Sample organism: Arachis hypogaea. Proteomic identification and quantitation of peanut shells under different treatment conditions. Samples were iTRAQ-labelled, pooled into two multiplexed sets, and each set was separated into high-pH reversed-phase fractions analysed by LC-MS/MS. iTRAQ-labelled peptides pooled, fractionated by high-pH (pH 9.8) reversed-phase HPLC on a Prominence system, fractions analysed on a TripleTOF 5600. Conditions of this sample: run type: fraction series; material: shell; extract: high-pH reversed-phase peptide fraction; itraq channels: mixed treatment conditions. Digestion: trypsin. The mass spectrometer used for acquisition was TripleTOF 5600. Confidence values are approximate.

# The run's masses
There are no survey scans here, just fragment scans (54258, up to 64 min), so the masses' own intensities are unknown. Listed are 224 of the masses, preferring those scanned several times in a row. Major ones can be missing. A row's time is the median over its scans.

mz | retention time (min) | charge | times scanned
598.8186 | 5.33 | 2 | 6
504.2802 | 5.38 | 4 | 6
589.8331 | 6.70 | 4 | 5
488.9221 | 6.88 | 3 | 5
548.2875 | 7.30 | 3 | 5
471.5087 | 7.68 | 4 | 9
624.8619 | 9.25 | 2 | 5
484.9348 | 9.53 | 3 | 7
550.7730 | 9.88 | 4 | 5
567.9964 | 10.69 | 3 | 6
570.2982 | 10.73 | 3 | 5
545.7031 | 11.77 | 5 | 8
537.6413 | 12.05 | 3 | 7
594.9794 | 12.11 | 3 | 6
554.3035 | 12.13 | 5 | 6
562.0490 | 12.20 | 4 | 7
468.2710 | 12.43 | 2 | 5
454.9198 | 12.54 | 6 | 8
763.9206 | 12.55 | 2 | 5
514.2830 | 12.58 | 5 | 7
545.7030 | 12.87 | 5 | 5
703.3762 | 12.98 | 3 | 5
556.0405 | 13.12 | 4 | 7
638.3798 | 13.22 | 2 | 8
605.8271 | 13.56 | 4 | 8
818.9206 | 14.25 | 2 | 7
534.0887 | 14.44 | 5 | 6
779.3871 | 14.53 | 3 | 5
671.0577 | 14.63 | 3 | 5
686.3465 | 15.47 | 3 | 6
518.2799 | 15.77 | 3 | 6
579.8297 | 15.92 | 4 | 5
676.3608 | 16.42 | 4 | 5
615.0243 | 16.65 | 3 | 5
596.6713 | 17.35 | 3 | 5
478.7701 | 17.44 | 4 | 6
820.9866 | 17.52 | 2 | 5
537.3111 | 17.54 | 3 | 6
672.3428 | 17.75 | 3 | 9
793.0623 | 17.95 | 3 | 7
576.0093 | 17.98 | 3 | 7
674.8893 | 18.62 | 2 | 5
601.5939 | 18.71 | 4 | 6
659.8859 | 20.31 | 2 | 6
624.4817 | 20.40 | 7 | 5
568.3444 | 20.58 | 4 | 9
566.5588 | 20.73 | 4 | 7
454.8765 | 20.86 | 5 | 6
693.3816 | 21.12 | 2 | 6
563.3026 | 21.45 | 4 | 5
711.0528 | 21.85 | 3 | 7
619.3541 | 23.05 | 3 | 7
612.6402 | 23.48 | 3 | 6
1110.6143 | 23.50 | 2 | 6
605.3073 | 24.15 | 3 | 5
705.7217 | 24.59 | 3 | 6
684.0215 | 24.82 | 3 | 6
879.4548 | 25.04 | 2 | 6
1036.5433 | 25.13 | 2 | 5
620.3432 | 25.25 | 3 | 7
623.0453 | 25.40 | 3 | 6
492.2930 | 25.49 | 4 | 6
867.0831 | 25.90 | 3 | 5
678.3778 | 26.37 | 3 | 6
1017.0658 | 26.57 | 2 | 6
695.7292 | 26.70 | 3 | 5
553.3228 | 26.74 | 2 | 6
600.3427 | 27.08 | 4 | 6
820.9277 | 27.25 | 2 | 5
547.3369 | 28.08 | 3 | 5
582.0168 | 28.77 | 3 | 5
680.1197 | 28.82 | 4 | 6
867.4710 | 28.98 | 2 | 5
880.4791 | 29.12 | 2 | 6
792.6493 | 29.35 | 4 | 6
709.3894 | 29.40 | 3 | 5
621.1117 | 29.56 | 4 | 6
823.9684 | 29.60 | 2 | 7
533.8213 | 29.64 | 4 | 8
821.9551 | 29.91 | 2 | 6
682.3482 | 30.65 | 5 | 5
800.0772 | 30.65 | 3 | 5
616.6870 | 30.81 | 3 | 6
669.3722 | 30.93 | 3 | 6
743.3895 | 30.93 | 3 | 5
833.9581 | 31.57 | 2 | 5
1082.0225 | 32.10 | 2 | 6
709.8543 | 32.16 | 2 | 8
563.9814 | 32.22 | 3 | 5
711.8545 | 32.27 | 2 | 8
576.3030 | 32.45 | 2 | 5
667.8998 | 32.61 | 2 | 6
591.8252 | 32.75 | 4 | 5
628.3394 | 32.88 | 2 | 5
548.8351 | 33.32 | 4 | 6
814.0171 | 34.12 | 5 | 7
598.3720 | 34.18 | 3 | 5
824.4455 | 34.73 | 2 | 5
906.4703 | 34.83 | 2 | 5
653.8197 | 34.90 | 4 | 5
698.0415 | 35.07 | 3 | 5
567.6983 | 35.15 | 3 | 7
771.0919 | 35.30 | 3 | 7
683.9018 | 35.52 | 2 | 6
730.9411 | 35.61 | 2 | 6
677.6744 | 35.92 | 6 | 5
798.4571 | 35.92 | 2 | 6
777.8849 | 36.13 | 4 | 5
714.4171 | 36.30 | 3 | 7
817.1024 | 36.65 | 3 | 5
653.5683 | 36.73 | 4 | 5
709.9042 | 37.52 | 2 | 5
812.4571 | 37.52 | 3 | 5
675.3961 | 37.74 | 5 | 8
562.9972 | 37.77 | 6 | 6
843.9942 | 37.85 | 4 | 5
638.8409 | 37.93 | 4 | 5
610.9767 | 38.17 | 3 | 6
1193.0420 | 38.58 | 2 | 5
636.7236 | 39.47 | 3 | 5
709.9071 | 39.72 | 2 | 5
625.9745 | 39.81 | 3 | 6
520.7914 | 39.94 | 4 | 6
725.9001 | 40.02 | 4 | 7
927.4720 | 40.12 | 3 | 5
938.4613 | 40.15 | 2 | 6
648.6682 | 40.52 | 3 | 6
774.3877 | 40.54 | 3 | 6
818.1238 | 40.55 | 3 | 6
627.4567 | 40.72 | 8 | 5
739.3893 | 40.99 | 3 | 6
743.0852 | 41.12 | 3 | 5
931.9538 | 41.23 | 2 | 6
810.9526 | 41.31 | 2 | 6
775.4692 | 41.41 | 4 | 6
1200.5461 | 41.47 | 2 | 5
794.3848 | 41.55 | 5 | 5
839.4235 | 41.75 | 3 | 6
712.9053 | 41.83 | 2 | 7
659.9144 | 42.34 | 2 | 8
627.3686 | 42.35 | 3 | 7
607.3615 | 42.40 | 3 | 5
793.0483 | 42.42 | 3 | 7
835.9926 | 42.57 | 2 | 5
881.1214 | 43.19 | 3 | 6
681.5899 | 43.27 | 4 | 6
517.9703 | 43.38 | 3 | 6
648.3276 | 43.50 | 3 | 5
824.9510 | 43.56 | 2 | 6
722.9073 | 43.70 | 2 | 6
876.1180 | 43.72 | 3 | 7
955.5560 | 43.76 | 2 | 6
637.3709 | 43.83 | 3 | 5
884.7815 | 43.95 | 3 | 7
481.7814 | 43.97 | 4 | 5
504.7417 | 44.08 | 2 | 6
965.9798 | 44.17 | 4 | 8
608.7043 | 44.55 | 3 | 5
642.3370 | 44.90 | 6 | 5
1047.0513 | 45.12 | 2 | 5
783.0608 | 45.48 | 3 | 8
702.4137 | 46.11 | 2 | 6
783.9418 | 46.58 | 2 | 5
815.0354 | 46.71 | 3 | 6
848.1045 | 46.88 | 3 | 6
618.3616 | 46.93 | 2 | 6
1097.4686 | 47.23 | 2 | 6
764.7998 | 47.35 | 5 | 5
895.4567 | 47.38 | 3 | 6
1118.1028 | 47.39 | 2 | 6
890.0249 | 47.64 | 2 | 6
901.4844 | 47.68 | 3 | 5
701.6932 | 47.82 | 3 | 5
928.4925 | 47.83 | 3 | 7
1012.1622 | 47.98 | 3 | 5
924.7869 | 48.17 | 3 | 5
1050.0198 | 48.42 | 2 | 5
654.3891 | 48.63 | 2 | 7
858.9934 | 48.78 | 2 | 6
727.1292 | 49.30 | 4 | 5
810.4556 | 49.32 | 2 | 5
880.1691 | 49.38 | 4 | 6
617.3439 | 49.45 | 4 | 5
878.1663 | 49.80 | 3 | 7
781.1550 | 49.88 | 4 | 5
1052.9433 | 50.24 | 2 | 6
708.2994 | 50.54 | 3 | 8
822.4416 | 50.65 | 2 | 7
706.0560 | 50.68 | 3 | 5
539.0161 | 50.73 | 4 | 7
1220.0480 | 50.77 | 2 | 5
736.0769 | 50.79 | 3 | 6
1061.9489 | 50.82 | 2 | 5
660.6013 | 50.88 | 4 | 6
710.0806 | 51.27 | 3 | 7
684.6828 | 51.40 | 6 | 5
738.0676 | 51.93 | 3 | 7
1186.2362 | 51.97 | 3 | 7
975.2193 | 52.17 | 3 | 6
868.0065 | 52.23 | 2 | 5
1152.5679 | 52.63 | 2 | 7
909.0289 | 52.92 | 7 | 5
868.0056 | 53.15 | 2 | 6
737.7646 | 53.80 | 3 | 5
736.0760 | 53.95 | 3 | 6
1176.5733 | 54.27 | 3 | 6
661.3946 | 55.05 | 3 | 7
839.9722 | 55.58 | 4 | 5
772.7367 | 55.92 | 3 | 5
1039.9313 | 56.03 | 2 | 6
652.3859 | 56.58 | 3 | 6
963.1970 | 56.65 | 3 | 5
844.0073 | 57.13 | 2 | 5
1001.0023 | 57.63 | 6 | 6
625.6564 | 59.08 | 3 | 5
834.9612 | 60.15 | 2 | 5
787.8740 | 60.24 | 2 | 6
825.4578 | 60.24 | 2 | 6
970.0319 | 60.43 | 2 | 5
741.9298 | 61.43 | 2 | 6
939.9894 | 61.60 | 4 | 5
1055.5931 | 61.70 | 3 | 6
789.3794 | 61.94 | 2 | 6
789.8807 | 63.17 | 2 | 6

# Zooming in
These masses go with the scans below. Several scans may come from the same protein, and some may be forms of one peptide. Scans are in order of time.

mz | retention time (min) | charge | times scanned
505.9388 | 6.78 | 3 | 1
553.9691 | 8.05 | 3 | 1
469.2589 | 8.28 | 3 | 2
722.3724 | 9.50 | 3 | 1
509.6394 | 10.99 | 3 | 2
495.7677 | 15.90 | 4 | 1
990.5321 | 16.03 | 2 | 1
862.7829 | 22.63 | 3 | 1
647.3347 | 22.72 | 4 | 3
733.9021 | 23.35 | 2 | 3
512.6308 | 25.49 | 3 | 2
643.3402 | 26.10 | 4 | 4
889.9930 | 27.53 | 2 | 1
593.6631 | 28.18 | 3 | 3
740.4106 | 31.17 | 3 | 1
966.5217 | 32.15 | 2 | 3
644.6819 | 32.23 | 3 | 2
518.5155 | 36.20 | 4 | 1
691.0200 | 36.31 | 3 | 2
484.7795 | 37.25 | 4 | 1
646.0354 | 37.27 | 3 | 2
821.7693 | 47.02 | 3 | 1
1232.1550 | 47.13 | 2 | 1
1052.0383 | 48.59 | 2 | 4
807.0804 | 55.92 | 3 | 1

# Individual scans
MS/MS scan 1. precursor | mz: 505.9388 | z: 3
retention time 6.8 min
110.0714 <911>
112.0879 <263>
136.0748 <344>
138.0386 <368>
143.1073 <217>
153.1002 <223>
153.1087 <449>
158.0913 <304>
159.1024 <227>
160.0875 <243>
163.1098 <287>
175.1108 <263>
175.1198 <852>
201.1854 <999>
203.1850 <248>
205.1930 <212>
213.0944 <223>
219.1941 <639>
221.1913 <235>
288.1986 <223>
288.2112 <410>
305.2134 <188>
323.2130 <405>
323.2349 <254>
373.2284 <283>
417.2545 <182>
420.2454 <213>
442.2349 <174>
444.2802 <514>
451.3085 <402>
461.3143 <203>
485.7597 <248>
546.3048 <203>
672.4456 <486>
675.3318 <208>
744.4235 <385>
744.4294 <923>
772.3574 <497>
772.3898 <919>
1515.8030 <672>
Fragment ions:
175.1198,y1 +R
288.1986,y2 +L
675.3318,y5 +EEE
772.3898,y6 +P
461.3143,b1 +[iTRAQ8plex]-R
744.4294,b4 +PAD
485.7597,b6^2+ +PE
158.0913,y1-NH3
1515.8030,p
112.0879,imm. R-NH3
305.2134,cleaved tag
Shortlist:
1. [iTRAQ8plex]-RPADPEEELR [99%]
Protein: dynamin GTPase (Ahy_A08g040720, A0A445C0J8)

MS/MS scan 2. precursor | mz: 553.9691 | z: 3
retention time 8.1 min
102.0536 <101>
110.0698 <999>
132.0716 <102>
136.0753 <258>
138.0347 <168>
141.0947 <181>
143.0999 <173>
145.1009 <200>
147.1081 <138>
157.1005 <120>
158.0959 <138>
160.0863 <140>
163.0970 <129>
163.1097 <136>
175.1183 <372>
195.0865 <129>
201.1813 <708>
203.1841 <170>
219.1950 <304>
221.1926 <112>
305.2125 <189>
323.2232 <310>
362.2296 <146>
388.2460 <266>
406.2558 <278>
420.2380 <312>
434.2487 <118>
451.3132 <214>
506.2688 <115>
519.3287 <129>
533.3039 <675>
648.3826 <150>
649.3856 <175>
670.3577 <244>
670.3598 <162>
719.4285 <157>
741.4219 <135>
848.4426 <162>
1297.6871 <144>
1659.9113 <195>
Fragment ions:
175.1183,y1 +R
533.3039,y5
670.3598,y6 +H
406.2558,b1 +[iTRAQ8plex]-T
648.3826,b3 +IE
719.4285,b4 +A
102.0536,imm. E
110.0698,imm. H
305.2125,cleaved tag
Shortlist:
1. [iTRAQ8plex]-TIEAEAAHGTVTR [65%]
2. [iTRAQ8plex]-TLEAEAAHGTVTR [35%]
The sequence fits with Ile and with Leu.
Protein: Isocitrate dehydrogenase [NADP] (Ahy_A07g032256, A0A444YCA5)

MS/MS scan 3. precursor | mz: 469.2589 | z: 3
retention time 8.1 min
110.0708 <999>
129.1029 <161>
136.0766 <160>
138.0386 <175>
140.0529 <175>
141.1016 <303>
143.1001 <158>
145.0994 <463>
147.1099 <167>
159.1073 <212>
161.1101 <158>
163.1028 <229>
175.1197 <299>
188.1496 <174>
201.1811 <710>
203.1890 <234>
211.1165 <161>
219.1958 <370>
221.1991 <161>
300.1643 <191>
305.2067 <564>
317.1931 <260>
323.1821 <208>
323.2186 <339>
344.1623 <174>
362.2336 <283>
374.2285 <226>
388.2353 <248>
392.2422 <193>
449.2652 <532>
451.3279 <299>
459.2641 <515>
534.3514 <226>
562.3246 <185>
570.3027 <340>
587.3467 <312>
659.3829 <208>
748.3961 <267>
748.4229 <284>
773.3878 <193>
Fragment ions:
175.1197,y1 +R
317.1931,y3 +AA
388.2353,y4 +A
459.2641,y5 +A
773.3878,y8 +DAQ
392.2422,b1 +[iTRAQ8plex]-S
449.2652,b2 +G
748.4229,b5 +LAD
300.1643,y3-NH3
570.3027,y6-NH3
534.3514,a3
Shortlist:
1. [iTRAQ8plex]-SGLADAQAAAAR [99%]
Protein: STI1 domain-containing protein (Ahy_A01g002740, A0A445ER99)

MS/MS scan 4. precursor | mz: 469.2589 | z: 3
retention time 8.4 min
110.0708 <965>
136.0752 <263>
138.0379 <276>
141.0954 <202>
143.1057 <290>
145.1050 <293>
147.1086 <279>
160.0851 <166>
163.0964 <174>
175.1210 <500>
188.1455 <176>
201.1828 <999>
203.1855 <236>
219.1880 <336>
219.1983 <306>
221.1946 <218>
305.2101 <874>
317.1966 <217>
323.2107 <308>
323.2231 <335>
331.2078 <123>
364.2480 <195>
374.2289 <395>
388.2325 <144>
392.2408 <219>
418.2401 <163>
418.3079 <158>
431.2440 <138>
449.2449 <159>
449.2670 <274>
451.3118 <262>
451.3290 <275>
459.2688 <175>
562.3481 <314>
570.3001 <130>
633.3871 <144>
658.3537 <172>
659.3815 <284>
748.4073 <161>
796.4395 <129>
Same precursor as scan 3 and at about the same time. Shared peaks include that scan's b1, b2, b5, y1, y3, y4 and y5.
Fragment ions:
175.1210,y1 +R
317.1966,y3 +AA
388.2325,y4 +A
459.2688,y5 +A
658.3537,y7 +AQ
392.2408,b1 +[iTRAQ8plex]-S
449.2670,b2 +G
562.3481,b3 +L
633.3871,b4 +A
748.4073,b5 +D
570.3001,y6-NH3
364.2480,a1
305.2101,cleaved tag
Shortlist:
1. [iTRAQ8plex]-SGLADAQAAAAR [99%]
Protein: STI1 domain-containing protein (Ahy_A01g002740, A0A445ER99)

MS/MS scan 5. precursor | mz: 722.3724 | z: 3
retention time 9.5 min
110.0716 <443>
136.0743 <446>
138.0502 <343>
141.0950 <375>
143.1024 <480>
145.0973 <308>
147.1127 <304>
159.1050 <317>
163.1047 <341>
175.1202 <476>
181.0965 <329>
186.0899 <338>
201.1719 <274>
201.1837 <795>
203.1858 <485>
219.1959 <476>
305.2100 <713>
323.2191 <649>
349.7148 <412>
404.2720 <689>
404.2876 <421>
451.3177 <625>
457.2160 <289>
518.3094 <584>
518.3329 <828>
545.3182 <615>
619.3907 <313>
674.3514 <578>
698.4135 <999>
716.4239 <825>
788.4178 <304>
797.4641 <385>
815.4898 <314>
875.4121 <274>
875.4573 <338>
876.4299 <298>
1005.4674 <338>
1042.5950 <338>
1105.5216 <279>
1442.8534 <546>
Fragment ions:
175.1202,y1 +R
674.3514,y6
1105.5216,y10
404.2876,b1 +[iTRAQ8plex]-V
518.3329,b2 +N
716.4239,b4 +PT
815.4898,b5 +V
457.2160,y4-NH3
698.4135,b4-H2O
1042.5950,b8-H2O
305.2100,cleaved tag
Shortlist:
1. [iTRAQ8plex]-VNPTVASSTESNSINANR [90%]
Protein: Eukaryotic translation initiation factor 4G (Ahy_B06g085069, A0A444YTF1)

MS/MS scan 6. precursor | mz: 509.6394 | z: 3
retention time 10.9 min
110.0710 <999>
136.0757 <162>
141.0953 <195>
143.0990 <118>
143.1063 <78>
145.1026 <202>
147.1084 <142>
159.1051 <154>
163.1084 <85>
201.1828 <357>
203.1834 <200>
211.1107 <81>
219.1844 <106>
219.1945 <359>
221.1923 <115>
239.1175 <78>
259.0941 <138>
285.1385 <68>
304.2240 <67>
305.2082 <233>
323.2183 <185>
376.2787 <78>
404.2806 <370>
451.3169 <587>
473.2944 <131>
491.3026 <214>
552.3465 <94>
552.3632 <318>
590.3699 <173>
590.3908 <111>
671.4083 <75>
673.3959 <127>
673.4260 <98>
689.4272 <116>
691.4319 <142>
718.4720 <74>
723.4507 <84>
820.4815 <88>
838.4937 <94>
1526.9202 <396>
Fragment ions:
451.3169,y1 +K[iTRAQ8plex]
552.3632,y2 +T
689.4272,y3 +H
404.2806,b1 +[iTRAQ8plex]-V
590.3908,b3 +SV
691.4319,b4 +T
838.4937,b5 +F
671.4083,y3-H2O
473.2944,b2-H2O
673.4260,b4-H2O
820.4815,b5-H2O
376.2787,a1
1526.9202,p
110.0710,imm. H
Shortlist:
1. [iTRAQ8plex]-VSVTFHTK[iTRAQ8plex] [99%]
Protein: Bet v I/Major latex protein domain-containing protein (Ahy_B04g070188, A0A444ZFF7)

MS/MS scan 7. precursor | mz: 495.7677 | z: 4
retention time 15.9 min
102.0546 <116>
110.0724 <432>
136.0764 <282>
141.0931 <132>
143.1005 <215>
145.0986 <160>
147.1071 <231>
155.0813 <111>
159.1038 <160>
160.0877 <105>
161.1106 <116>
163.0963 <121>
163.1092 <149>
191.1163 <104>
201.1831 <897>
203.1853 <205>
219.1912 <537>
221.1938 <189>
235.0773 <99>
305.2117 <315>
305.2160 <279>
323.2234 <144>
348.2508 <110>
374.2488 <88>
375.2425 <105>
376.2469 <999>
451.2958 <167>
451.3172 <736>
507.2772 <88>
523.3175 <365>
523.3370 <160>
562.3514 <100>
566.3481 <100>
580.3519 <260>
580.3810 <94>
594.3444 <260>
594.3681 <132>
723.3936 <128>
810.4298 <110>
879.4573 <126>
Fragment ions:
451.3172,y1 +K[iTRAQ8plex]
580.3519,y2 +E
376.2469,b1 +[iTRAQ8plex]-A
523.3175,b2 +F
594.3444,b3 +A
723.3936,b4 +E
810.4298,b5 +S
562.3514,y2-H2O
879.4573,b6-H2O
348.2508,a1
566.3481,a3
102.0546,imm. E
305.2117,cleaved tag
Shortlist:
1. [iTRAQ8plex]-AFAESSM[Oxidation]ATALEK[iTRAQ8plex] [99%]
Protein: Isocitrate dehydrogenase [NADP] (Ahy_A07g032256, A0A444YCA5)

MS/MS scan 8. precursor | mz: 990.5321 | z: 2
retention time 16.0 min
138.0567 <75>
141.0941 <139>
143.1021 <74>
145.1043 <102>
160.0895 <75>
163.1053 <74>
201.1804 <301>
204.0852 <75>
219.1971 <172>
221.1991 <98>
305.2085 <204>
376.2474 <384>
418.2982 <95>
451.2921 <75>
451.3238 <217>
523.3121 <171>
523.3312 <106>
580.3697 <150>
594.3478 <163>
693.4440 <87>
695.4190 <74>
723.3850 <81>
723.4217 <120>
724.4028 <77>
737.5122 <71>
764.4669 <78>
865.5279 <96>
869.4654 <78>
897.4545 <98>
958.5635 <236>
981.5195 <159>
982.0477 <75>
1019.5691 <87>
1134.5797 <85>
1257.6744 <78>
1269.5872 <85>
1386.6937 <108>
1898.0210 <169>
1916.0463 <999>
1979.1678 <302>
The same neutral mass as scan 7, at another charge and at about the same time. Shared peaks include scan 7's b1, b2, b3, b4 and y1.
Fragment ions:
451.3238,y1 +K[iTRAQ8plex]
580.3697,y2 +E
693.4440,y3 +L
764.4669,y4 +A
865.5279,y5 +T
1257.6744,y9
1386.6937,y10 +E
376.2474,b1 +[iTRAQ8plex]-A
523.3121,b2 +F
594.3478,b3 +A
723.3850,b4 +E
897.4545,b6 +SS
1269.5872,b10-H2O
869.4654,a6
981.5195,p-H2O^2+
305.2085,cleaved tag
Shortlist:
1. [iTRAQ8plex]-AFAESSM[Oxidation]ATALEK[iTRAQ8plex] [99%]
Protein: Isocitrate dehydrogenase [NADP] (Ahy_A07g032256, A0A444YCA5)

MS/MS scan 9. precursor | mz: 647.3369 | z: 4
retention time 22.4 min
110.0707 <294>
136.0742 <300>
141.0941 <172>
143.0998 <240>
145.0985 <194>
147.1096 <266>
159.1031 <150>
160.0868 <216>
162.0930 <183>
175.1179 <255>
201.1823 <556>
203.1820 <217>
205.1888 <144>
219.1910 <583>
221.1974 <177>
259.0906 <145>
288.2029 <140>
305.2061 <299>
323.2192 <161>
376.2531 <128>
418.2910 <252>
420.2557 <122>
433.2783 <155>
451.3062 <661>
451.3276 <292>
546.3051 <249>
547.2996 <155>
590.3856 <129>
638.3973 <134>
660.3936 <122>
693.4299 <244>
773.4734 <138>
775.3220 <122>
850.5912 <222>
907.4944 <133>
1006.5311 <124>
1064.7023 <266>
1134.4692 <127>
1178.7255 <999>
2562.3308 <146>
Fragment ions:
175.1179,y1 +R
418.2910,b1 +[iTRAQ8plex]-I
850.5912,b2 +K[iTRAQ8plex]
1064.7023,b4 +VD
1178.7255,b5 +N
638.3973,b6^2+ +P
1134.4692,y10-CH4SO
Shortlist:
1. [iTRAQ8plex]-IK[iTRAQ8plex]VDNPIVEM[Oxidation]DGDEMTR [55%]
2. [iTRAQ8plex]-IK[iTRAQ8plex]VDNPIVEMDGDEM[Oxidation]TR [35%]
The doubt is over which residue is modified.
Protein: Isocitrate dehydrogenase [NADP] (Ahy_A07g032256, A0A444YCA5)

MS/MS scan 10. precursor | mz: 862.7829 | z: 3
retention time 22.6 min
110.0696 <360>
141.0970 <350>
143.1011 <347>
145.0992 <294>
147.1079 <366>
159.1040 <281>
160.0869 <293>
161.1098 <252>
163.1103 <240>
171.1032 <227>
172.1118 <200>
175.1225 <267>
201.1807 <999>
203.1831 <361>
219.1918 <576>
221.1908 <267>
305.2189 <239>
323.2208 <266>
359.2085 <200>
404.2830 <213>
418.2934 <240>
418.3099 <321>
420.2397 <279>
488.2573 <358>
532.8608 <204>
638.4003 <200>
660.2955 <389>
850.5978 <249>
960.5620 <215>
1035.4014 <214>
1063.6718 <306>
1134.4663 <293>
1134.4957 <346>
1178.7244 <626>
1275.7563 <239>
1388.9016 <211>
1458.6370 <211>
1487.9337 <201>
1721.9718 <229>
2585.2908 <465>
Fragment ions:
418.2934,b1 +[iTRAQ8plex]-I
850.5978,b2 +K[iTRAQ8plex]
1178.7244,b5 +VDN
638.4003,b6^2+ +P
1487.9337,b8 +IV
1035.4014,y9-CH4SO
1134.4663,y10-CH4SO
1458.6370,y13-CH4SO
Shortlist:
1. [iTRAQ8plex]-IK[iTRAQ8plex]VDNPIVEM[Oxidation]DGDEMTR [70%]
2. [iTRAQ8plex]-IK[iTRAQ8plex]VDNPIVEMDGDEM[Oxidation]TR [20%]
The doubt is over which residue is modified.
Protein: Isocitrate dehydrogenase [NADP] (Ahy_A07g032256, A0A444YCA5)

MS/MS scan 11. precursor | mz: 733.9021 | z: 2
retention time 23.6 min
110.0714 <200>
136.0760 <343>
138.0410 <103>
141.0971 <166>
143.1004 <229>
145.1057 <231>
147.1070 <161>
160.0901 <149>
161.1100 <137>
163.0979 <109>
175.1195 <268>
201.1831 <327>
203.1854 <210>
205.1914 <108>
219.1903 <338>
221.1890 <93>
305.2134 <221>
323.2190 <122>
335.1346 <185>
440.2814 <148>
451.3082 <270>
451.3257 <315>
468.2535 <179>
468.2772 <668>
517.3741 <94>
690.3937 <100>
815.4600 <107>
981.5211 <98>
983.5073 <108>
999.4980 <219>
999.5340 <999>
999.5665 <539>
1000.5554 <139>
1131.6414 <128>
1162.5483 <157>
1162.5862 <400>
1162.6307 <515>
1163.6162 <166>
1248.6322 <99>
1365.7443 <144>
Fragment ions:
175.1195,y1 +R
815.4600,y6
999.5340,y8 +PS
468.2772,b1 +[iTRAQ8plex]-Y
981.5211,y8-H2O
440.2814,a1
136.0760,imm. Y
305.2134,cleaved tag
Shortlist:
1. [iTRAQ8plex]-YPSNWIQVR [90%]
Protein: PsbP C-terminal domain-containing protein (Ahy_A02g009631, A0A445EHP2)

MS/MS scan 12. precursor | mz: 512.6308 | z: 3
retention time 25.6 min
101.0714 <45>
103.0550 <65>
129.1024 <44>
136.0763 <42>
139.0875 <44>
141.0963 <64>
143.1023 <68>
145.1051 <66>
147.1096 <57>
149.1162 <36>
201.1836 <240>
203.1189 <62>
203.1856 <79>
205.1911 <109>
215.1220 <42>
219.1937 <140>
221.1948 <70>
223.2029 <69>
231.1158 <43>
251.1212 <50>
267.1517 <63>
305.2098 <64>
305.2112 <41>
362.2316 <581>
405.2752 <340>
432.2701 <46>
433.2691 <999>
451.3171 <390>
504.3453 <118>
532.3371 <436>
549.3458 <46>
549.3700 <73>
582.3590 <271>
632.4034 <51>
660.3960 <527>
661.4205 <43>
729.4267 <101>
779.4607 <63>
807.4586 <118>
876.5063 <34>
Fragment ions:
451.3171,y1 +K[iTRAQ8plex]
582.3590,y2 +M
729.4267,y3 +F
876.5063,y4 +F
362.2316,b1 +[iTRAQ8plex]-G
433.2691,b2 +A
532.3371,b3 +V
660.3960,b4 +Q
807.4586,b5 +F
405.2752,a2
504.3453,a3
632.4034,a4
101.0714,imm. Q
305.2112,cleaved tag
Shortlist:
1. [iTRAQ8plex]-GAVQFFMK[iTRAQ8plex] [99%]
Protein: STI1 domain-containing protein (Ahy_A01g002740, A0A445ER99)

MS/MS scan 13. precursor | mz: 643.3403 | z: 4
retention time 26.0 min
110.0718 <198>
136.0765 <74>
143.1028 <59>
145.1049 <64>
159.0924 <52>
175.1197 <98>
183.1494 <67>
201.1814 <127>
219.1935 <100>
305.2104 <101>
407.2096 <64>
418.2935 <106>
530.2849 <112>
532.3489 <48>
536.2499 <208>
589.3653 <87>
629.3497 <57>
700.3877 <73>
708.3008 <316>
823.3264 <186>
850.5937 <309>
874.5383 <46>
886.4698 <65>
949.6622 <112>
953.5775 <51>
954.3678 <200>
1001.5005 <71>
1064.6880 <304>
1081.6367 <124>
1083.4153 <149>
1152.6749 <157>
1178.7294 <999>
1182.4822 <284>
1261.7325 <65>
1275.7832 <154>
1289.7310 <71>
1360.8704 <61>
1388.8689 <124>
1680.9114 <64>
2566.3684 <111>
Fragment ions:
175.1197,y1 +R
407.2096,y3 +MT
536.2499,y4 +E
708.3008,y6 +GD
823.3264,y7 +D
954.3678,y8 +M
1083.4153,y9 +E
1182.4822,y10 +V
418.2935,b1 +[iTRAQ8plex]-I
850.5937,b2 +K[iTRAQ8plex]
949.6622,b3 +V
1064.6880,b4 +D
1178.7294,b5 +N
1275.7832,b6 +P
1388.8689,b7 +I
1360.8704,a7
305.2104,cleaved tag
Shortlist:
1. [iTRAQ8plex]-IK[iTRAQ8plex]VDNPIVEMDGDEMTR [99%]
Protein: Isocitrate dehydrogenase [NADP] (Ahy_A07g032256, A0A444YCA5)
Probably co-isolated: [iTRAQ8plex]-K[iTRAQ8plex]SEQAHYLDWAVHAFR (4+, m/z 642.35): y4 530.2849, y5 629.3497, y6 700.3877, y7 886.4698, y8 1001.5005, b9 1680.9114

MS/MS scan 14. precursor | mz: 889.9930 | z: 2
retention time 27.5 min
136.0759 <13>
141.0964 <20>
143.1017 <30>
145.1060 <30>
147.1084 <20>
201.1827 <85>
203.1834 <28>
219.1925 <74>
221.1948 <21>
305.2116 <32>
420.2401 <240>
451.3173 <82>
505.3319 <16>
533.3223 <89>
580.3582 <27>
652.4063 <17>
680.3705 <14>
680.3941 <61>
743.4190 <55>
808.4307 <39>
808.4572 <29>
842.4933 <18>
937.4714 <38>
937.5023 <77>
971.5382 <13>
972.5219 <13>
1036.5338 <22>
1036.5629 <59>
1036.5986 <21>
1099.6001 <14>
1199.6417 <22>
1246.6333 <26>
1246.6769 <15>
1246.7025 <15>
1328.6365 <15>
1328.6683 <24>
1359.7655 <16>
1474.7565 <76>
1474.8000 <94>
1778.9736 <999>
Fragment ions:
451.3173,y1 +K[iTRAQ8plex]
580.3582,y2 +E
743.4190,y3 +Y
842.4933,y4 +V
971.5382,y5 +E
1099.6001,y6 +Q
1246.6769,y7 +F
1359.7655,y8 +I
680.3705,y8^2+
420.2401,b1 +[iTRAQ8plex]-D
533.3223,b2 +I
680.3941,b3 +F
808.4572,b4 +Q
937.5023,b5 +E
1036.5629,b6 +V
1199.6417,b7 +Y
1328.6683,b8 +E
505.3319,a2
652.4063,a3
1778.9736,p
136.0759,imm. Y
305.2116,cleaved tag
Shortlist:
1. [iTRAQ8plex]-DIFQEVYEK[iTRAQ8plex] [99%]
Protein: Isocitrate dehydrogenase [NADP] (Ahy_A07g032256, A0A444YCA5)

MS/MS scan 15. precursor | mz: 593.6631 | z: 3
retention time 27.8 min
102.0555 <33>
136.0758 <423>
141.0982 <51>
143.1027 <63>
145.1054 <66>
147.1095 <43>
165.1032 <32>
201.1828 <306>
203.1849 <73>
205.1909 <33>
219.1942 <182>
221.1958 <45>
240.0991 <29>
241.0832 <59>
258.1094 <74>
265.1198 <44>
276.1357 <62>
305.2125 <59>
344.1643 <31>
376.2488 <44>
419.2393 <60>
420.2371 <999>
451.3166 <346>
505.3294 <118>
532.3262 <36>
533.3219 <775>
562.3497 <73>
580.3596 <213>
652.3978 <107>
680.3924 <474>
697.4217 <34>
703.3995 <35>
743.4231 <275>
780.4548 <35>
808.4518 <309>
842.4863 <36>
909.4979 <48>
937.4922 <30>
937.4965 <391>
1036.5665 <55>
The same neutral mass as scan 14, in a different charge state and at about the same time. Recurring here: scan 14's b3, b4, b5, b6, y1, y2, y3 and y4.
Fragment ions:
451.3166,y1 +K[iTRAQ8plex]
580.3596,y2 +E
743.4231,y3 +Y
842.4863,y4 +V
420.2371,b1 +[iTRAQ8plex]-D
533.3219,b2 +I
680.3924,b3 +F
808.4518,b4 +Q
937.4922,b5 +E
1036.5665,b6 +V
562.3497,y2-H2O
505.3294,a2
652.3978,a3
780.4548,a4
909.4979,a5
240.0991,int. QE-H2O
258.1094,int. QE
276.1357,int. FQ
102.0555,imm. E
136.0758,imm. Y
305.2125,cleaved tag
Shortlist:
1. [iTRAQ8plex]-DIFQEVYEK[iTRAQ8plex] [99%]
Protein: Isocitrate dehydrogenase [NADP] (Ahy_A07g032256, A0A444YCA5)

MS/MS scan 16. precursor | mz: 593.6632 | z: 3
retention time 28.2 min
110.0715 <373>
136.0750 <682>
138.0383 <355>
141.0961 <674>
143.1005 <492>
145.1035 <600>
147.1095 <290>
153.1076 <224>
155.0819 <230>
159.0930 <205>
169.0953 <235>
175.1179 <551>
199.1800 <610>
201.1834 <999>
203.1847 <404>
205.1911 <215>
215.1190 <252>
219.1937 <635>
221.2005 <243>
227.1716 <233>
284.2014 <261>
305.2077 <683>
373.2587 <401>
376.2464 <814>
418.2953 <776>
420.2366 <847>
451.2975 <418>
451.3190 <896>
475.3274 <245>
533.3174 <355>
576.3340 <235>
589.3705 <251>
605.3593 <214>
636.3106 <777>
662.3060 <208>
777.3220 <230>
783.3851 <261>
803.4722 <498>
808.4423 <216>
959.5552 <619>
Same precursor as scan 15 and at about the same time. Recurring here: that scan's b1, b2, b4 and y1.
Fragment ions:
451.3190,y1 +K[iTRAQ8plex]
420.2366,b1 +[iTRAQ8plex]-D
533.3174,b2 +I
808.4423,b4 +FQ
136.0750,imm. Y
Shortlist:
1. [iTRAQ8plex]-DIFQEVYEK[iTRAQ8plex] [95%]
Protein: Isocitrate dehydrogenase [NADP] (Ahy_A07g032256, A0A444YCA5)

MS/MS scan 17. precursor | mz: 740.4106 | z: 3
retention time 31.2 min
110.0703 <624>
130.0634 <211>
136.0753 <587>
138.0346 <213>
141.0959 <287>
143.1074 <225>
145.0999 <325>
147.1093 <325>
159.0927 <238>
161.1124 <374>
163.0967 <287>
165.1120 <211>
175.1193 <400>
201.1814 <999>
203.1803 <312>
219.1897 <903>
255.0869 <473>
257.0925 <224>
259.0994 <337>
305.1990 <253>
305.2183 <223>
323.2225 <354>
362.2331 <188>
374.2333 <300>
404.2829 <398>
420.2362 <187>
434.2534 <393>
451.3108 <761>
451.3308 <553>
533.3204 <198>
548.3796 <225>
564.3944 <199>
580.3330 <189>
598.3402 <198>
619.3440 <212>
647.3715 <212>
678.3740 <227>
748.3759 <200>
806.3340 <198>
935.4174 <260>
Fragment ions: nothing assigned
Shortlist: none found

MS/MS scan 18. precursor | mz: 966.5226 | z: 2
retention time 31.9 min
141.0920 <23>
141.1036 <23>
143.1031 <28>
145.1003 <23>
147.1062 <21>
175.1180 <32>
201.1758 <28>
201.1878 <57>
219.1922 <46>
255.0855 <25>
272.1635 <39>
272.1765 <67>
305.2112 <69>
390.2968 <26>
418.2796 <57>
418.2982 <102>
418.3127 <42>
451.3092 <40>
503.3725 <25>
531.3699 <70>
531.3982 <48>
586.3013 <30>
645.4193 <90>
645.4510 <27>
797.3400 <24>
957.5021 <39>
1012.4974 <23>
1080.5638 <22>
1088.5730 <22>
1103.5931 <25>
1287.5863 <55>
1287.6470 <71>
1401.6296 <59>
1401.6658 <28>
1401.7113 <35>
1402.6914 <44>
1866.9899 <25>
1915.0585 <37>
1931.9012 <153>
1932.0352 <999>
Fragment ions:
175.1180,y1 +R
272.1765,y2 +P
586.3013,y5 +GQE
1401.6658,y12
418.2982,b1 +[iTRAQ8plex]-L
645.4193,b3 +IN
390.2968,a1
957.5021,p-H2O^2+
1932.0352,p
305.2112,cleaved tag
Shortlist:
1. [iTRAQ8plex]-LINPQTMMLGQEPR [90%]
Protein: MPN domain-containing protein (Ahy_A10g051264, A0A445BC64)

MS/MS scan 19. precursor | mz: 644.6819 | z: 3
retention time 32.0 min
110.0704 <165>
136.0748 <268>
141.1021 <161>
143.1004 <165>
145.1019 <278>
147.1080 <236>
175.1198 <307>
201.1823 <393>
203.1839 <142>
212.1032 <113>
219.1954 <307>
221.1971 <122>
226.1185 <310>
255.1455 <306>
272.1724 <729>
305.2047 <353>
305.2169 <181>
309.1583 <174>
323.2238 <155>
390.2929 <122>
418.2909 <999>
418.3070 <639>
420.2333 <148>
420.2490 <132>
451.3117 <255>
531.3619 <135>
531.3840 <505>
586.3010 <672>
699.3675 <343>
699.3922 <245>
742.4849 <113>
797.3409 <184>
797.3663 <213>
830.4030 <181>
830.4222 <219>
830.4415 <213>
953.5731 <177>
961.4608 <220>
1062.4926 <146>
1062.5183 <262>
Same neutral mass as scan 18, in a different charge state and at about the same time. The peaks in common include scan 18's b1, y1, y2 and y5.
Fragment ions:
175.1198,y1 +R
272.1724,y2 +P
586.3010,y5 +GQE
699.3675,y6 +L
830.4222,y7 +M
961.4608,y8 +M
1062.5183,y9 +T
418.2909,b1 +[iTRAQ8plex]-L
531.3840,b2 +I
742.4849,b4 +NP
255.1455,y2-NH3
953.5731,b6-H2O
212.1032,int. NP
226.1185,int. PQ
Shortlist:
1. [iTRAQ8plex]-LINPQTMMLGQEPR [99%]
Protein: MPN domain-containing protein (Ahy_A10g051264, A0A445BC64)

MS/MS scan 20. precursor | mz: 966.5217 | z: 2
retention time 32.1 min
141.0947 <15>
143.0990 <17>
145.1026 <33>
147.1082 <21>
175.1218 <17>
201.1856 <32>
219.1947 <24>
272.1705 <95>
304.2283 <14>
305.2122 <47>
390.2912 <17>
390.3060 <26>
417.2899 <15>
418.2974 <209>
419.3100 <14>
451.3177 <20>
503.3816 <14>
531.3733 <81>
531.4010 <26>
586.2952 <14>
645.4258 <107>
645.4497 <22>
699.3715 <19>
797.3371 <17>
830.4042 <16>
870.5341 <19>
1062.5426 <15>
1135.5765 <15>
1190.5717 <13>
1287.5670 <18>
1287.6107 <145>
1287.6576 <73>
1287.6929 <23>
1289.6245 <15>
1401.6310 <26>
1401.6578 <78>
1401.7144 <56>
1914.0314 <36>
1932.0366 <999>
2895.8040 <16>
The same precursor as scan 18 and at about the same time. The peaks in common include scan 18's b1, b3, y1, y2, y5 and y12.
Fragment ions:
175.1218,y1 +R
272.1705,y2 +P
586.2952,y5 +GQE
699.3715,y6 +L
830.4042,y7 +M
1190.5717,y10 +QTM
1287.6107,y11 +P
1401.6578,y12 +N
418.2974,b1 +[iTRAQ8plex]-L
531.3733,b2 +I
645.4258,b3 +N
870.5341,b5 +PQ
390.3060,a1
503.3816,a2
1932.0366,p
305.2122,cleaved tag
Shortlist:
1. [iTRAQ8plex]-LINPQTMMLGQEPR [99%]
Protein: MPN domain-containing protein (Ahy_A10g051264, A0A445BC64)

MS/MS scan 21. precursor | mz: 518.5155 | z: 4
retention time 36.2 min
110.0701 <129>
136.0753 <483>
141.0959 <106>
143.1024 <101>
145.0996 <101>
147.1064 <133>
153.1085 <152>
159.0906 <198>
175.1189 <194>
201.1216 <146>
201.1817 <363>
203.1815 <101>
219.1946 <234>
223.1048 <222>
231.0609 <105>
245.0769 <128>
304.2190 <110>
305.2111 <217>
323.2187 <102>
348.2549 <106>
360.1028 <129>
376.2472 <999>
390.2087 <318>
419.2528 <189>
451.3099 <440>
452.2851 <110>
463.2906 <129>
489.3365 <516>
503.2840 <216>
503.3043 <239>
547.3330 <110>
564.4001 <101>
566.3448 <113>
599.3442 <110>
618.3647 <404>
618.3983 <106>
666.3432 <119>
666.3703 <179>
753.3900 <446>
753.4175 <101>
Fragment ions:
175.1189,y1 +R
390.2087,y3 +TN
503.2840,y4 +L
753.3900,y6 +SY
376.2472,b1 +[iTRAQ8plex]-A
489.3365,b2 +L
618.3647,b3 +E
348.2549,a1
201.1216,int. IS
231.0609,int. DD
245.0769,int. DE
360.1028,int. DDE
136.0753,imm. Y
305.2111,cleaved tag
Shortlist:
1. [iTRAQ8plex]-ALELDDEDISYLTNR [99%]
Protein: a variant or close relative of STI1 domain-containing protein (Ahy_A01g002740, A0A445ER99)

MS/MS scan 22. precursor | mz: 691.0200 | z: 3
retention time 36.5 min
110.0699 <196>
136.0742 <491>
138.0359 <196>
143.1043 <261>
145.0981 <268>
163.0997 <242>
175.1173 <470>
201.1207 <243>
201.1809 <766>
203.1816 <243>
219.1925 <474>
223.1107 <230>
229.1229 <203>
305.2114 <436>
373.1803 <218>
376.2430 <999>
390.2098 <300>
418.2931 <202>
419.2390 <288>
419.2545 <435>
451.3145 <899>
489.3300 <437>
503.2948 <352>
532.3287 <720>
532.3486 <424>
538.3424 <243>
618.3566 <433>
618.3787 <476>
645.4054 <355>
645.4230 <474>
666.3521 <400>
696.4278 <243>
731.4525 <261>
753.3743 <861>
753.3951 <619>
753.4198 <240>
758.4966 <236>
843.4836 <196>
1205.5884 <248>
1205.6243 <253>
Same neutral mass as scan 21, at another charge and at about the same time. Shared peaks include that scan's b1, b2, b3, y1, y3, y4 and y6.
Fragment ions:
175.1173,y1 +R
390.2098,y3 +TN
503.2948,y4 +L
666.3521,y5 +Y
753.3951,y6 +S
376.2430,b1 +[iTRAQ8plex]-A
489.3300,b2 +L
618.3787,b3 +E
731.4525,b4 +L
1205.5884,b8
373.1803,y3-NH3
136.0742,imm. Y
305.2114,cleaved tag
Shortlist:
1. [iTRAQ8plex]-ALELDDEDISYLTNR [99%]
Protein: a variant or close relative of STI1 domain-containing protein (Ahy_A01g002740, A0A445ER99)

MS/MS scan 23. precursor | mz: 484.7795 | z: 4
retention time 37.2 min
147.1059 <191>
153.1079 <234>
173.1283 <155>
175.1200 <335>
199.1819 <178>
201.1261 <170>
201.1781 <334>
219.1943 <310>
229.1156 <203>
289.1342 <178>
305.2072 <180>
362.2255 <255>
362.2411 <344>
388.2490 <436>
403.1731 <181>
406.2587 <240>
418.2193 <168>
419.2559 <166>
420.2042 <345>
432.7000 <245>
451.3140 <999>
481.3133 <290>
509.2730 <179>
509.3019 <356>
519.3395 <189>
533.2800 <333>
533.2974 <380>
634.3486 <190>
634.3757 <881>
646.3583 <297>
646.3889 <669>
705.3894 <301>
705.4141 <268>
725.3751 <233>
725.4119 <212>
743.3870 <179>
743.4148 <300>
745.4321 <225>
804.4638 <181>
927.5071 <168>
Fragment ions:
451.3140,y1 +K[iTRAQ8plex]
362.2411,b1 +[iTRAQ8plex]-G
509.3019,b2 +F
743.4148,b4 +FS
927.5071,b6 +IA
705.3894,y11-H2O^2+
481.3133,a2
Shortlist:
1. [iTRAQ8plex]-GFFSIALSGN[Deamidated]SVK[iTRAQ8plex] [25%]
Protein: Glucosamine/galactosamine-6-phosphate isomerase domain-containing protein (Ahy_A07g034189, A0A445CB67), if the peptide is right

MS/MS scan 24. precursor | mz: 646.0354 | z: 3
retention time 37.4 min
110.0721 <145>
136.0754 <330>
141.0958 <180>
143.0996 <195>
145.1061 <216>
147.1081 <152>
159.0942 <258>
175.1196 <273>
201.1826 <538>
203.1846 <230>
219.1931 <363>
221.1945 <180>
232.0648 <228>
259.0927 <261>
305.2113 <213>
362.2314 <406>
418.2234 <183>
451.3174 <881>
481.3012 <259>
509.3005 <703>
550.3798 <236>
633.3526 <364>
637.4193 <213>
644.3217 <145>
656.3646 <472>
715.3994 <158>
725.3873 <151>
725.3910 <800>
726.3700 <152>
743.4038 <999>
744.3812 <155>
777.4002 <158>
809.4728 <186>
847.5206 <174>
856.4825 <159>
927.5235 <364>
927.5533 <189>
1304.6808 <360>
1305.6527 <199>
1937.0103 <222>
Fragment ions:
451.3174,y1 +K[iTRAQ8plex]
550.3798,y2 +V
637.4193,y3 +S
809.4728,y5 +GN[Deamidated]
362.2314,b1 +[iTRAQ8plex]-G
509.3005,b2 +F
656.3646,b3 +F
743.4038,b4 +S
856.4825,b5 +I
927.5235,b6 +A
725.3910,b4-H2O
481.3012,a2
305.2113,cleaved tag
Shortlist:
1. [iTRAQ8plex]-GFFSIALSGN[Deamidated]SVK[iTRAQ8plex] [95%]
Protein: Glucosamine/galactosamine-6-phosphate isomerase domain-containing protein (Ahy_A07g034189, A0A445CB67)

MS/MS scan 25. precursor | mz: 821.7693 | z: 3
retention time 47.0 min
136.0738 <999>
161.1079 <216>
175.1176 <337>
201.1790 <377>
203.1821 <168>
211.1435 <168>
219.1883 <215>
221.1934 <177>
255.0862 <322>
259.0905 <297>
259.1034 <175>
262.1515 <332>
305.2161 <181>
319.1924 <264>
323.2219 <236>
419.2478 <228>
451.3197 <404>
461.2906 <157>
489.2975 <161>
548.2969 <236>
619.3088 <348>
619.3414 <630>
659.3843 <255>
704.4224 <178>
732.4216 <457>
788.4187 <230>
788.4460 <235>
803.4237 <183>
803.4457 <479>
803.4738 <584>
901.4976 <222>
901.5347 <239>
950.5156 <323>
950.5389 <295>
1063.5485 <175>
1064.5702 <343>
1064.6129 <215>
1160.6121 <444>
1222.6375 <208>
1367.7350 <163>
Fragment ions:
175.1176,y1 +R
659.3843,y6
788.4187,y7 +E
901.4976,y8 +I
1064.5702,y9 +Y
1222.6375,y11 +SA
419.2478,b1 +[iTRAQ8plex]-N
548.2969,b2 +E
619.3414,b3 +A
732.4216,b4 +I
803.4457,b5 +A
950.5156,b6 +F
704.4224,a4
136.0738,imm. Y
Shortlist:
1. [iTRAQ8plex]-NEAIAFYQSAYIENVTGLR [99%]
Protein: UDP-rhamnose:rhamnosyltransferase 1 (Ahy_B02g057372, A0A445ABX8)

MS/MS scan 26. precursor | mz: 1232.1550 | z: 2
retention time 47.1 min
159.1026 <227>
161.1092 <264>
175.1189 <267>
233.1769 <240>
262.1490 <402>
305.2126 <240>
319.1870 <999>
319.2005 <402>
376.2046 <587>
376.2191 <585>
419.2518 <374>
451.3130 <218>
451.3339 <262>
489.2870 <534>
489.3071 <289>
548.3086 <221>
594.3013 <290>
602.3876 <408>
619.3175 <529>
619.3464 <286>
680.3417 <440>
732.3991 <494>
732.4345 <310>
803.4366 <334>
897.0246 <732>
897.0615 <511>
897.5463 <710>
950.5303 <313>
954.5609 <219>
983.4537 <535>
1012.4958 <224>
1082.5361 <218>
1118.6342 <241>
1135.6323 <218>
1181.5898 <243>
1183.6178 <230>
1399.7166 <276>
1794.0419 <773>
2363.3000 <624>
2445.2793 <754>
Same neutral mass as scan 25, at another charge and at about the same time. Recurring here: that scan's b1, b2, b3, b4, b6 and y1.
Fragment ions:
175.1189,y1 +R
1135.6323,y10
419.2518,b1 +[iTRAQ8plex]-N
548.3086,b2 +E
619.3464,b3 +A
732.4345,b4 +I
950.5303,b6 +AF
1399.7166,b10
305.2126,cleaved tag
Shortlist:
1. [iTRAQ8plex]-NEAIAFYQSAYIENVTGLR [90%]
Protein: UDP-rhamnose:rhamnosyltransferase 1 (Ahy_B02g057372, A0A445ABX8)

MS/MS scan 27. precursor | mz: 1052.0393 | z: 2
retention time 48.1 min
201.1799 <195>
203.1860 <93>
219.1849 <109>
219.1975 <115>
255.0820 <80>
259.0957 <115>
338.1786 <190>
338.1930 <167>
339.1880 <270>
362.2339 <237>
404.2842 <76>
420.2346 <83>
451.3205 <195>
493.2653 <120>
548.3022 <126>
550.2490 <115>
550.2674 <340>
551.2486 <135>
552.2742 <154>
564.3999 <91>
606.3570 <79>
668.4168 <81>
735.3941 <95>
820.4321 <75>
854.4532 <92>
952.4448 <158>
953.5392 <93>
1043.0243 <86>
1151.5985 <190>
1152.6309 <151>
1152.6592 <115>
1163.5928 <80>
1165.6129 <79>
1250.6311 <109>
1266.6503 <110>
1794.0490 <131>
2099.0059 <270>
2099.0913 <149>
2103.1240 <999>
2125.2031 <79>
Fragment ions:
1151.5985,y10
1266.6503,y11 +N[Deamidated]
362.2339,b1 +[iTRAQ8plex]-G
548.3022,b3 +GE
952.4448,b7
1043.0243,p-H2O^2+
Shortlist:
1. [iTRAQ8plex]-GGETSTN[Deamidated]SIASIFAWTR [60%]
Protein: Isocitrate dehydrogenase [NADP] (Ahy_A07g032256, A0A444YCA5), if the peptide is right

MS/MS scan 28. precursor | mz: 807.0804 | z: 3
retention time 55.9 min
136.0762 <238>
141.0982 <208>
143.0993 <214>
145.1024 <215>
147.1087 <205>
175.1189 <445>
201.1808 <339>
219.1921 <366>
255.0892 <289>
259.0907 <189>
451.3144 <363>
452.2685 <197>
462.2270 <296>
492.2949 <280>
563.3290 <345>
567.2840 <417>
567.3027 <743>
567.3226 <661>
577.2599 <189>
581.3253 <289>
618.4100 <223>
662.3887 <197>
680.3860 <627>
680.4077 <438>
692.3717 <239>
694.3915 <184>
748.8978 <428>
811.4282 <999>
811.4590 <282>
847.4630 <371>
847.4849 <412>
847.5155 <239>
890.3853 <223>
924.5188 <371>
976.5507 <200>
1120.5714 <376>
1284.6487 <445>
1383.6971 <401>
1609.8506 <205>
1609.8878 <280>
Fragment ions:
175.1189,y1 +R
492.2949,y4 +GLF
563.3290,y5 +A
662.3887,y6 +V
847.4849,y8 +GQ
1120.5714,y11 +GSE
567.3027,b2 +[iTRAQ8plex]-FD
680.3860,b3 +L
811.4282,b4 +M
924.5188,b5 +L
Shortlist:
1. [iTRAQ8plex]-FDLMLLDM[Oxidation]GSEGQVAGLFR [99%]
Protein: Glucosamine/galactosamine-6-phosphate isomerase domain-containing protein (Ahy_A07g034189, A0A445CB67)

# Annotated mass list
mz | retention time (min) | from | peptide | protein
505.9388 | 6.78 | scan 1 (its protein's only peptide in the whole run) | [iTRAQ8plex]-RPADPEEELR | dynamin GTPase (A0A445C0J8) (rests on one peptide)
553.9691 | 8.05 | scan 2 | [iTRAQ8plex]-TIEAEAAHGTVTR (I or L uncertain) | Isocitrate dehydrogenase [NADP] (A0A444YCA5)
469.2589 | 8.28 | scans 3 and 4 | [iTRAQ8plex]-SGLADAQAAAAR | STI1 domain-containing protein (A0A445ER99)
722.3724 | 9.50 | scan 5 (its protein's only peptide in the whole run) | [iTRAQ8plex]-VNPTVASSTESNSINANR | Eukaryotic translation initiation factor 4G (A0A444YTF1) (rests on one peptide)
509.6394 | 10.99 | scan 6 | [iTRAQ8plex]-VSVTFHTK[iTRAQ8plex] | Bet v I/Major latex protein domain-containing protein (A0A444ZFF7)
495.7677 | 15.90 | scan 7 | [iTRAQ8plex]-AFAESSM[Oxidation]ATALEK[iTRAQ8plex] | Isocitrate dehydrogenase [NADP] (A0A444YCA5)
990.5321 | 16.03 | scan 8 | [iTRAQ8plex]-AFAESSM[Oxidation]ATALEK[iTRAQ8plex] | Isocitrate dehydrogenase [NADP] (A0A444YCA5)
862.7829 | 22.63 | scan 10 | [iTRAQ8plex]-IK[iTRAQ8plex]VDNPIVEM[Oxidation]DGDEMTR (site uncertain) | Isocitrate dehydrogenase [NADP] (A0A444YCA5)
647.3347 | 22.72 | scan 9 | [iTRAQ8plex]-IK[iTRAQ8plex]VDNPIVEM[Oxidation]DGDEMTR (site uncertain) | Isocitrate dehydrogenase [NADP] (A0A444YCA5)
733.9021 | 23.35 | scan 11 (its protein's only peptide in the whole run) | [iTRAQ8plex]-YPSNWIQVR | PsbP C-terminal domain-containing protein (A0A445EHP2) (rests on one peptide)
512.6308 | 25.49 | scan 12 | [iTRAQ8plex]-GAVQFFMK[iTRAQ8plex] | STI1 domain-containing protein (A0A445ER99)
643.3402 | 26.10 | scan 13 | [iTRAQ8plex]-IK[iTRAQ8plex]VDNPIVEMDGDEMTR | Isocitrate dehydrogenase [NADP] (A0A444YCA5)
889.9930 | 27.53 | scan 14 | [iTRAQ8plex]-DIFQEVYEK[iTRAQ8plex] | Isocitrate dehydrogenase [NADP] (A0A444YCA5)
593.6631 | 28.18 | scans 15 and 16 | [iTRAQ8plex]-DIFQEVYEK[iTRAQ8plex] | Isocitrate dehydrogenase [NADP] (A0A444YCA5)
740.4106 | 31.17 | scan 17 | unknown | -
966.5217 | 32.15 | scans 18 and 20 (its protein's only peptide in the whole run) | [iTRAQ8plex]-LINPQTMMLGQEPR | MPN domain-containing protein (A0A445BC64) (rests on one peptide)
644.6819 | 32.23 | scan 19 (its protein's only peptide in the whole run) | [iTRAQ8plex]-LINPQTMMLGQEPR | MPN domain-containing protein (A0A445BC64) (rests on one peptide)
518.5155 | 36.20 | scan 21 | [iTRAQ8plex]-ALELDDEDISYLTNR | a variant or close relative of STI1 domain-containing protein (A0A445ER99)
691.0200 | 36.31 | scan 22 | [iTRAQ8plex]-ALELDDEDISYLTNR | a variant or close relative of STI1 domain-containing protein (A0A445ER99)
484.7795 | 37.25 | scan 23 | [iTRAQ8plex]-GFFSIALSGN[Deamidated]SVK[iTRAQ8plex] (only a guess) | Glucosamine/galactosamine-6-phosphate isomerase domain-containing protein (A0A445CB67), if the peptide is right
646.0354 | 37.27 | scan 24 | [iTRAQ8plex]-GFFSIALSGN[Deamidated]SVK[iTRAQ8plex] | Glucosamine/galactosamine-6-phosphate isomerase domain-containing protein (A0A445CB67)
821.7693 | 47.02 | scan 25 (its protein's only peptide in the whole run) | [iTRAQ8plex]-NEAIAFYQSAYIENVTGLR | UDP-rhamnose:rhamnosyltransferase 1 (A0A445ABX8) (rests on one peptide)
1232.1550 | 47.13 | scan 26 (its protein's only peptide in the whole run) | [iTRAQ8plex]-NEAIAFYQSAYIENVTGLR | UDP-rhamnose:rhamnosyltransferase 1 (A0A445ABX8) (rests on one peptide)
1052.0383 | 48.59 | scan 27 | [iTRAQ8plex]-GGETSTN[Deamidated]SIASIFAWTR (uncertain) | Isocitrate dehydrogenase [NADP] (A0A444YCA5), if the peptide is right
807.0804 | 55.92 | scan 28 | [iTRAQ8plex]-FDLMLLDM[Oxidation]GSEGQVAGLFR | Glucosamine/galactosamine-6-phosphate isomerase domain-containing protein (A0A445CB67)

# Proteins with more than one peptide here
- Scans 2, 7, 8, 9, 10, 13, 14, 15 and 16: 4 peptides of Isocitrate dehydrogenase [NADP] (Ahy_A07g032256, A0A444YCA5). These scans cover residues 6-22, 192-204, 226-234 and 303-315 of its 411 residues. Scan 27 may belong here too.
- Scans 3, 4, 12, 21 and 22: 3 peptides of STI1 domain-containing protein (Ahy_A01g002740, A0A445ER99) or of its close relatives.
- Scans 24 and 28: 2 peptides of Glucosamine/galactosamine-6-phosphate isomerase domain-containing protein (Ahy_A07g034189, A0A445CB67). These scans cover residues 206-218 and 313-331 of its 420 residues. Scan 23 may belong here too.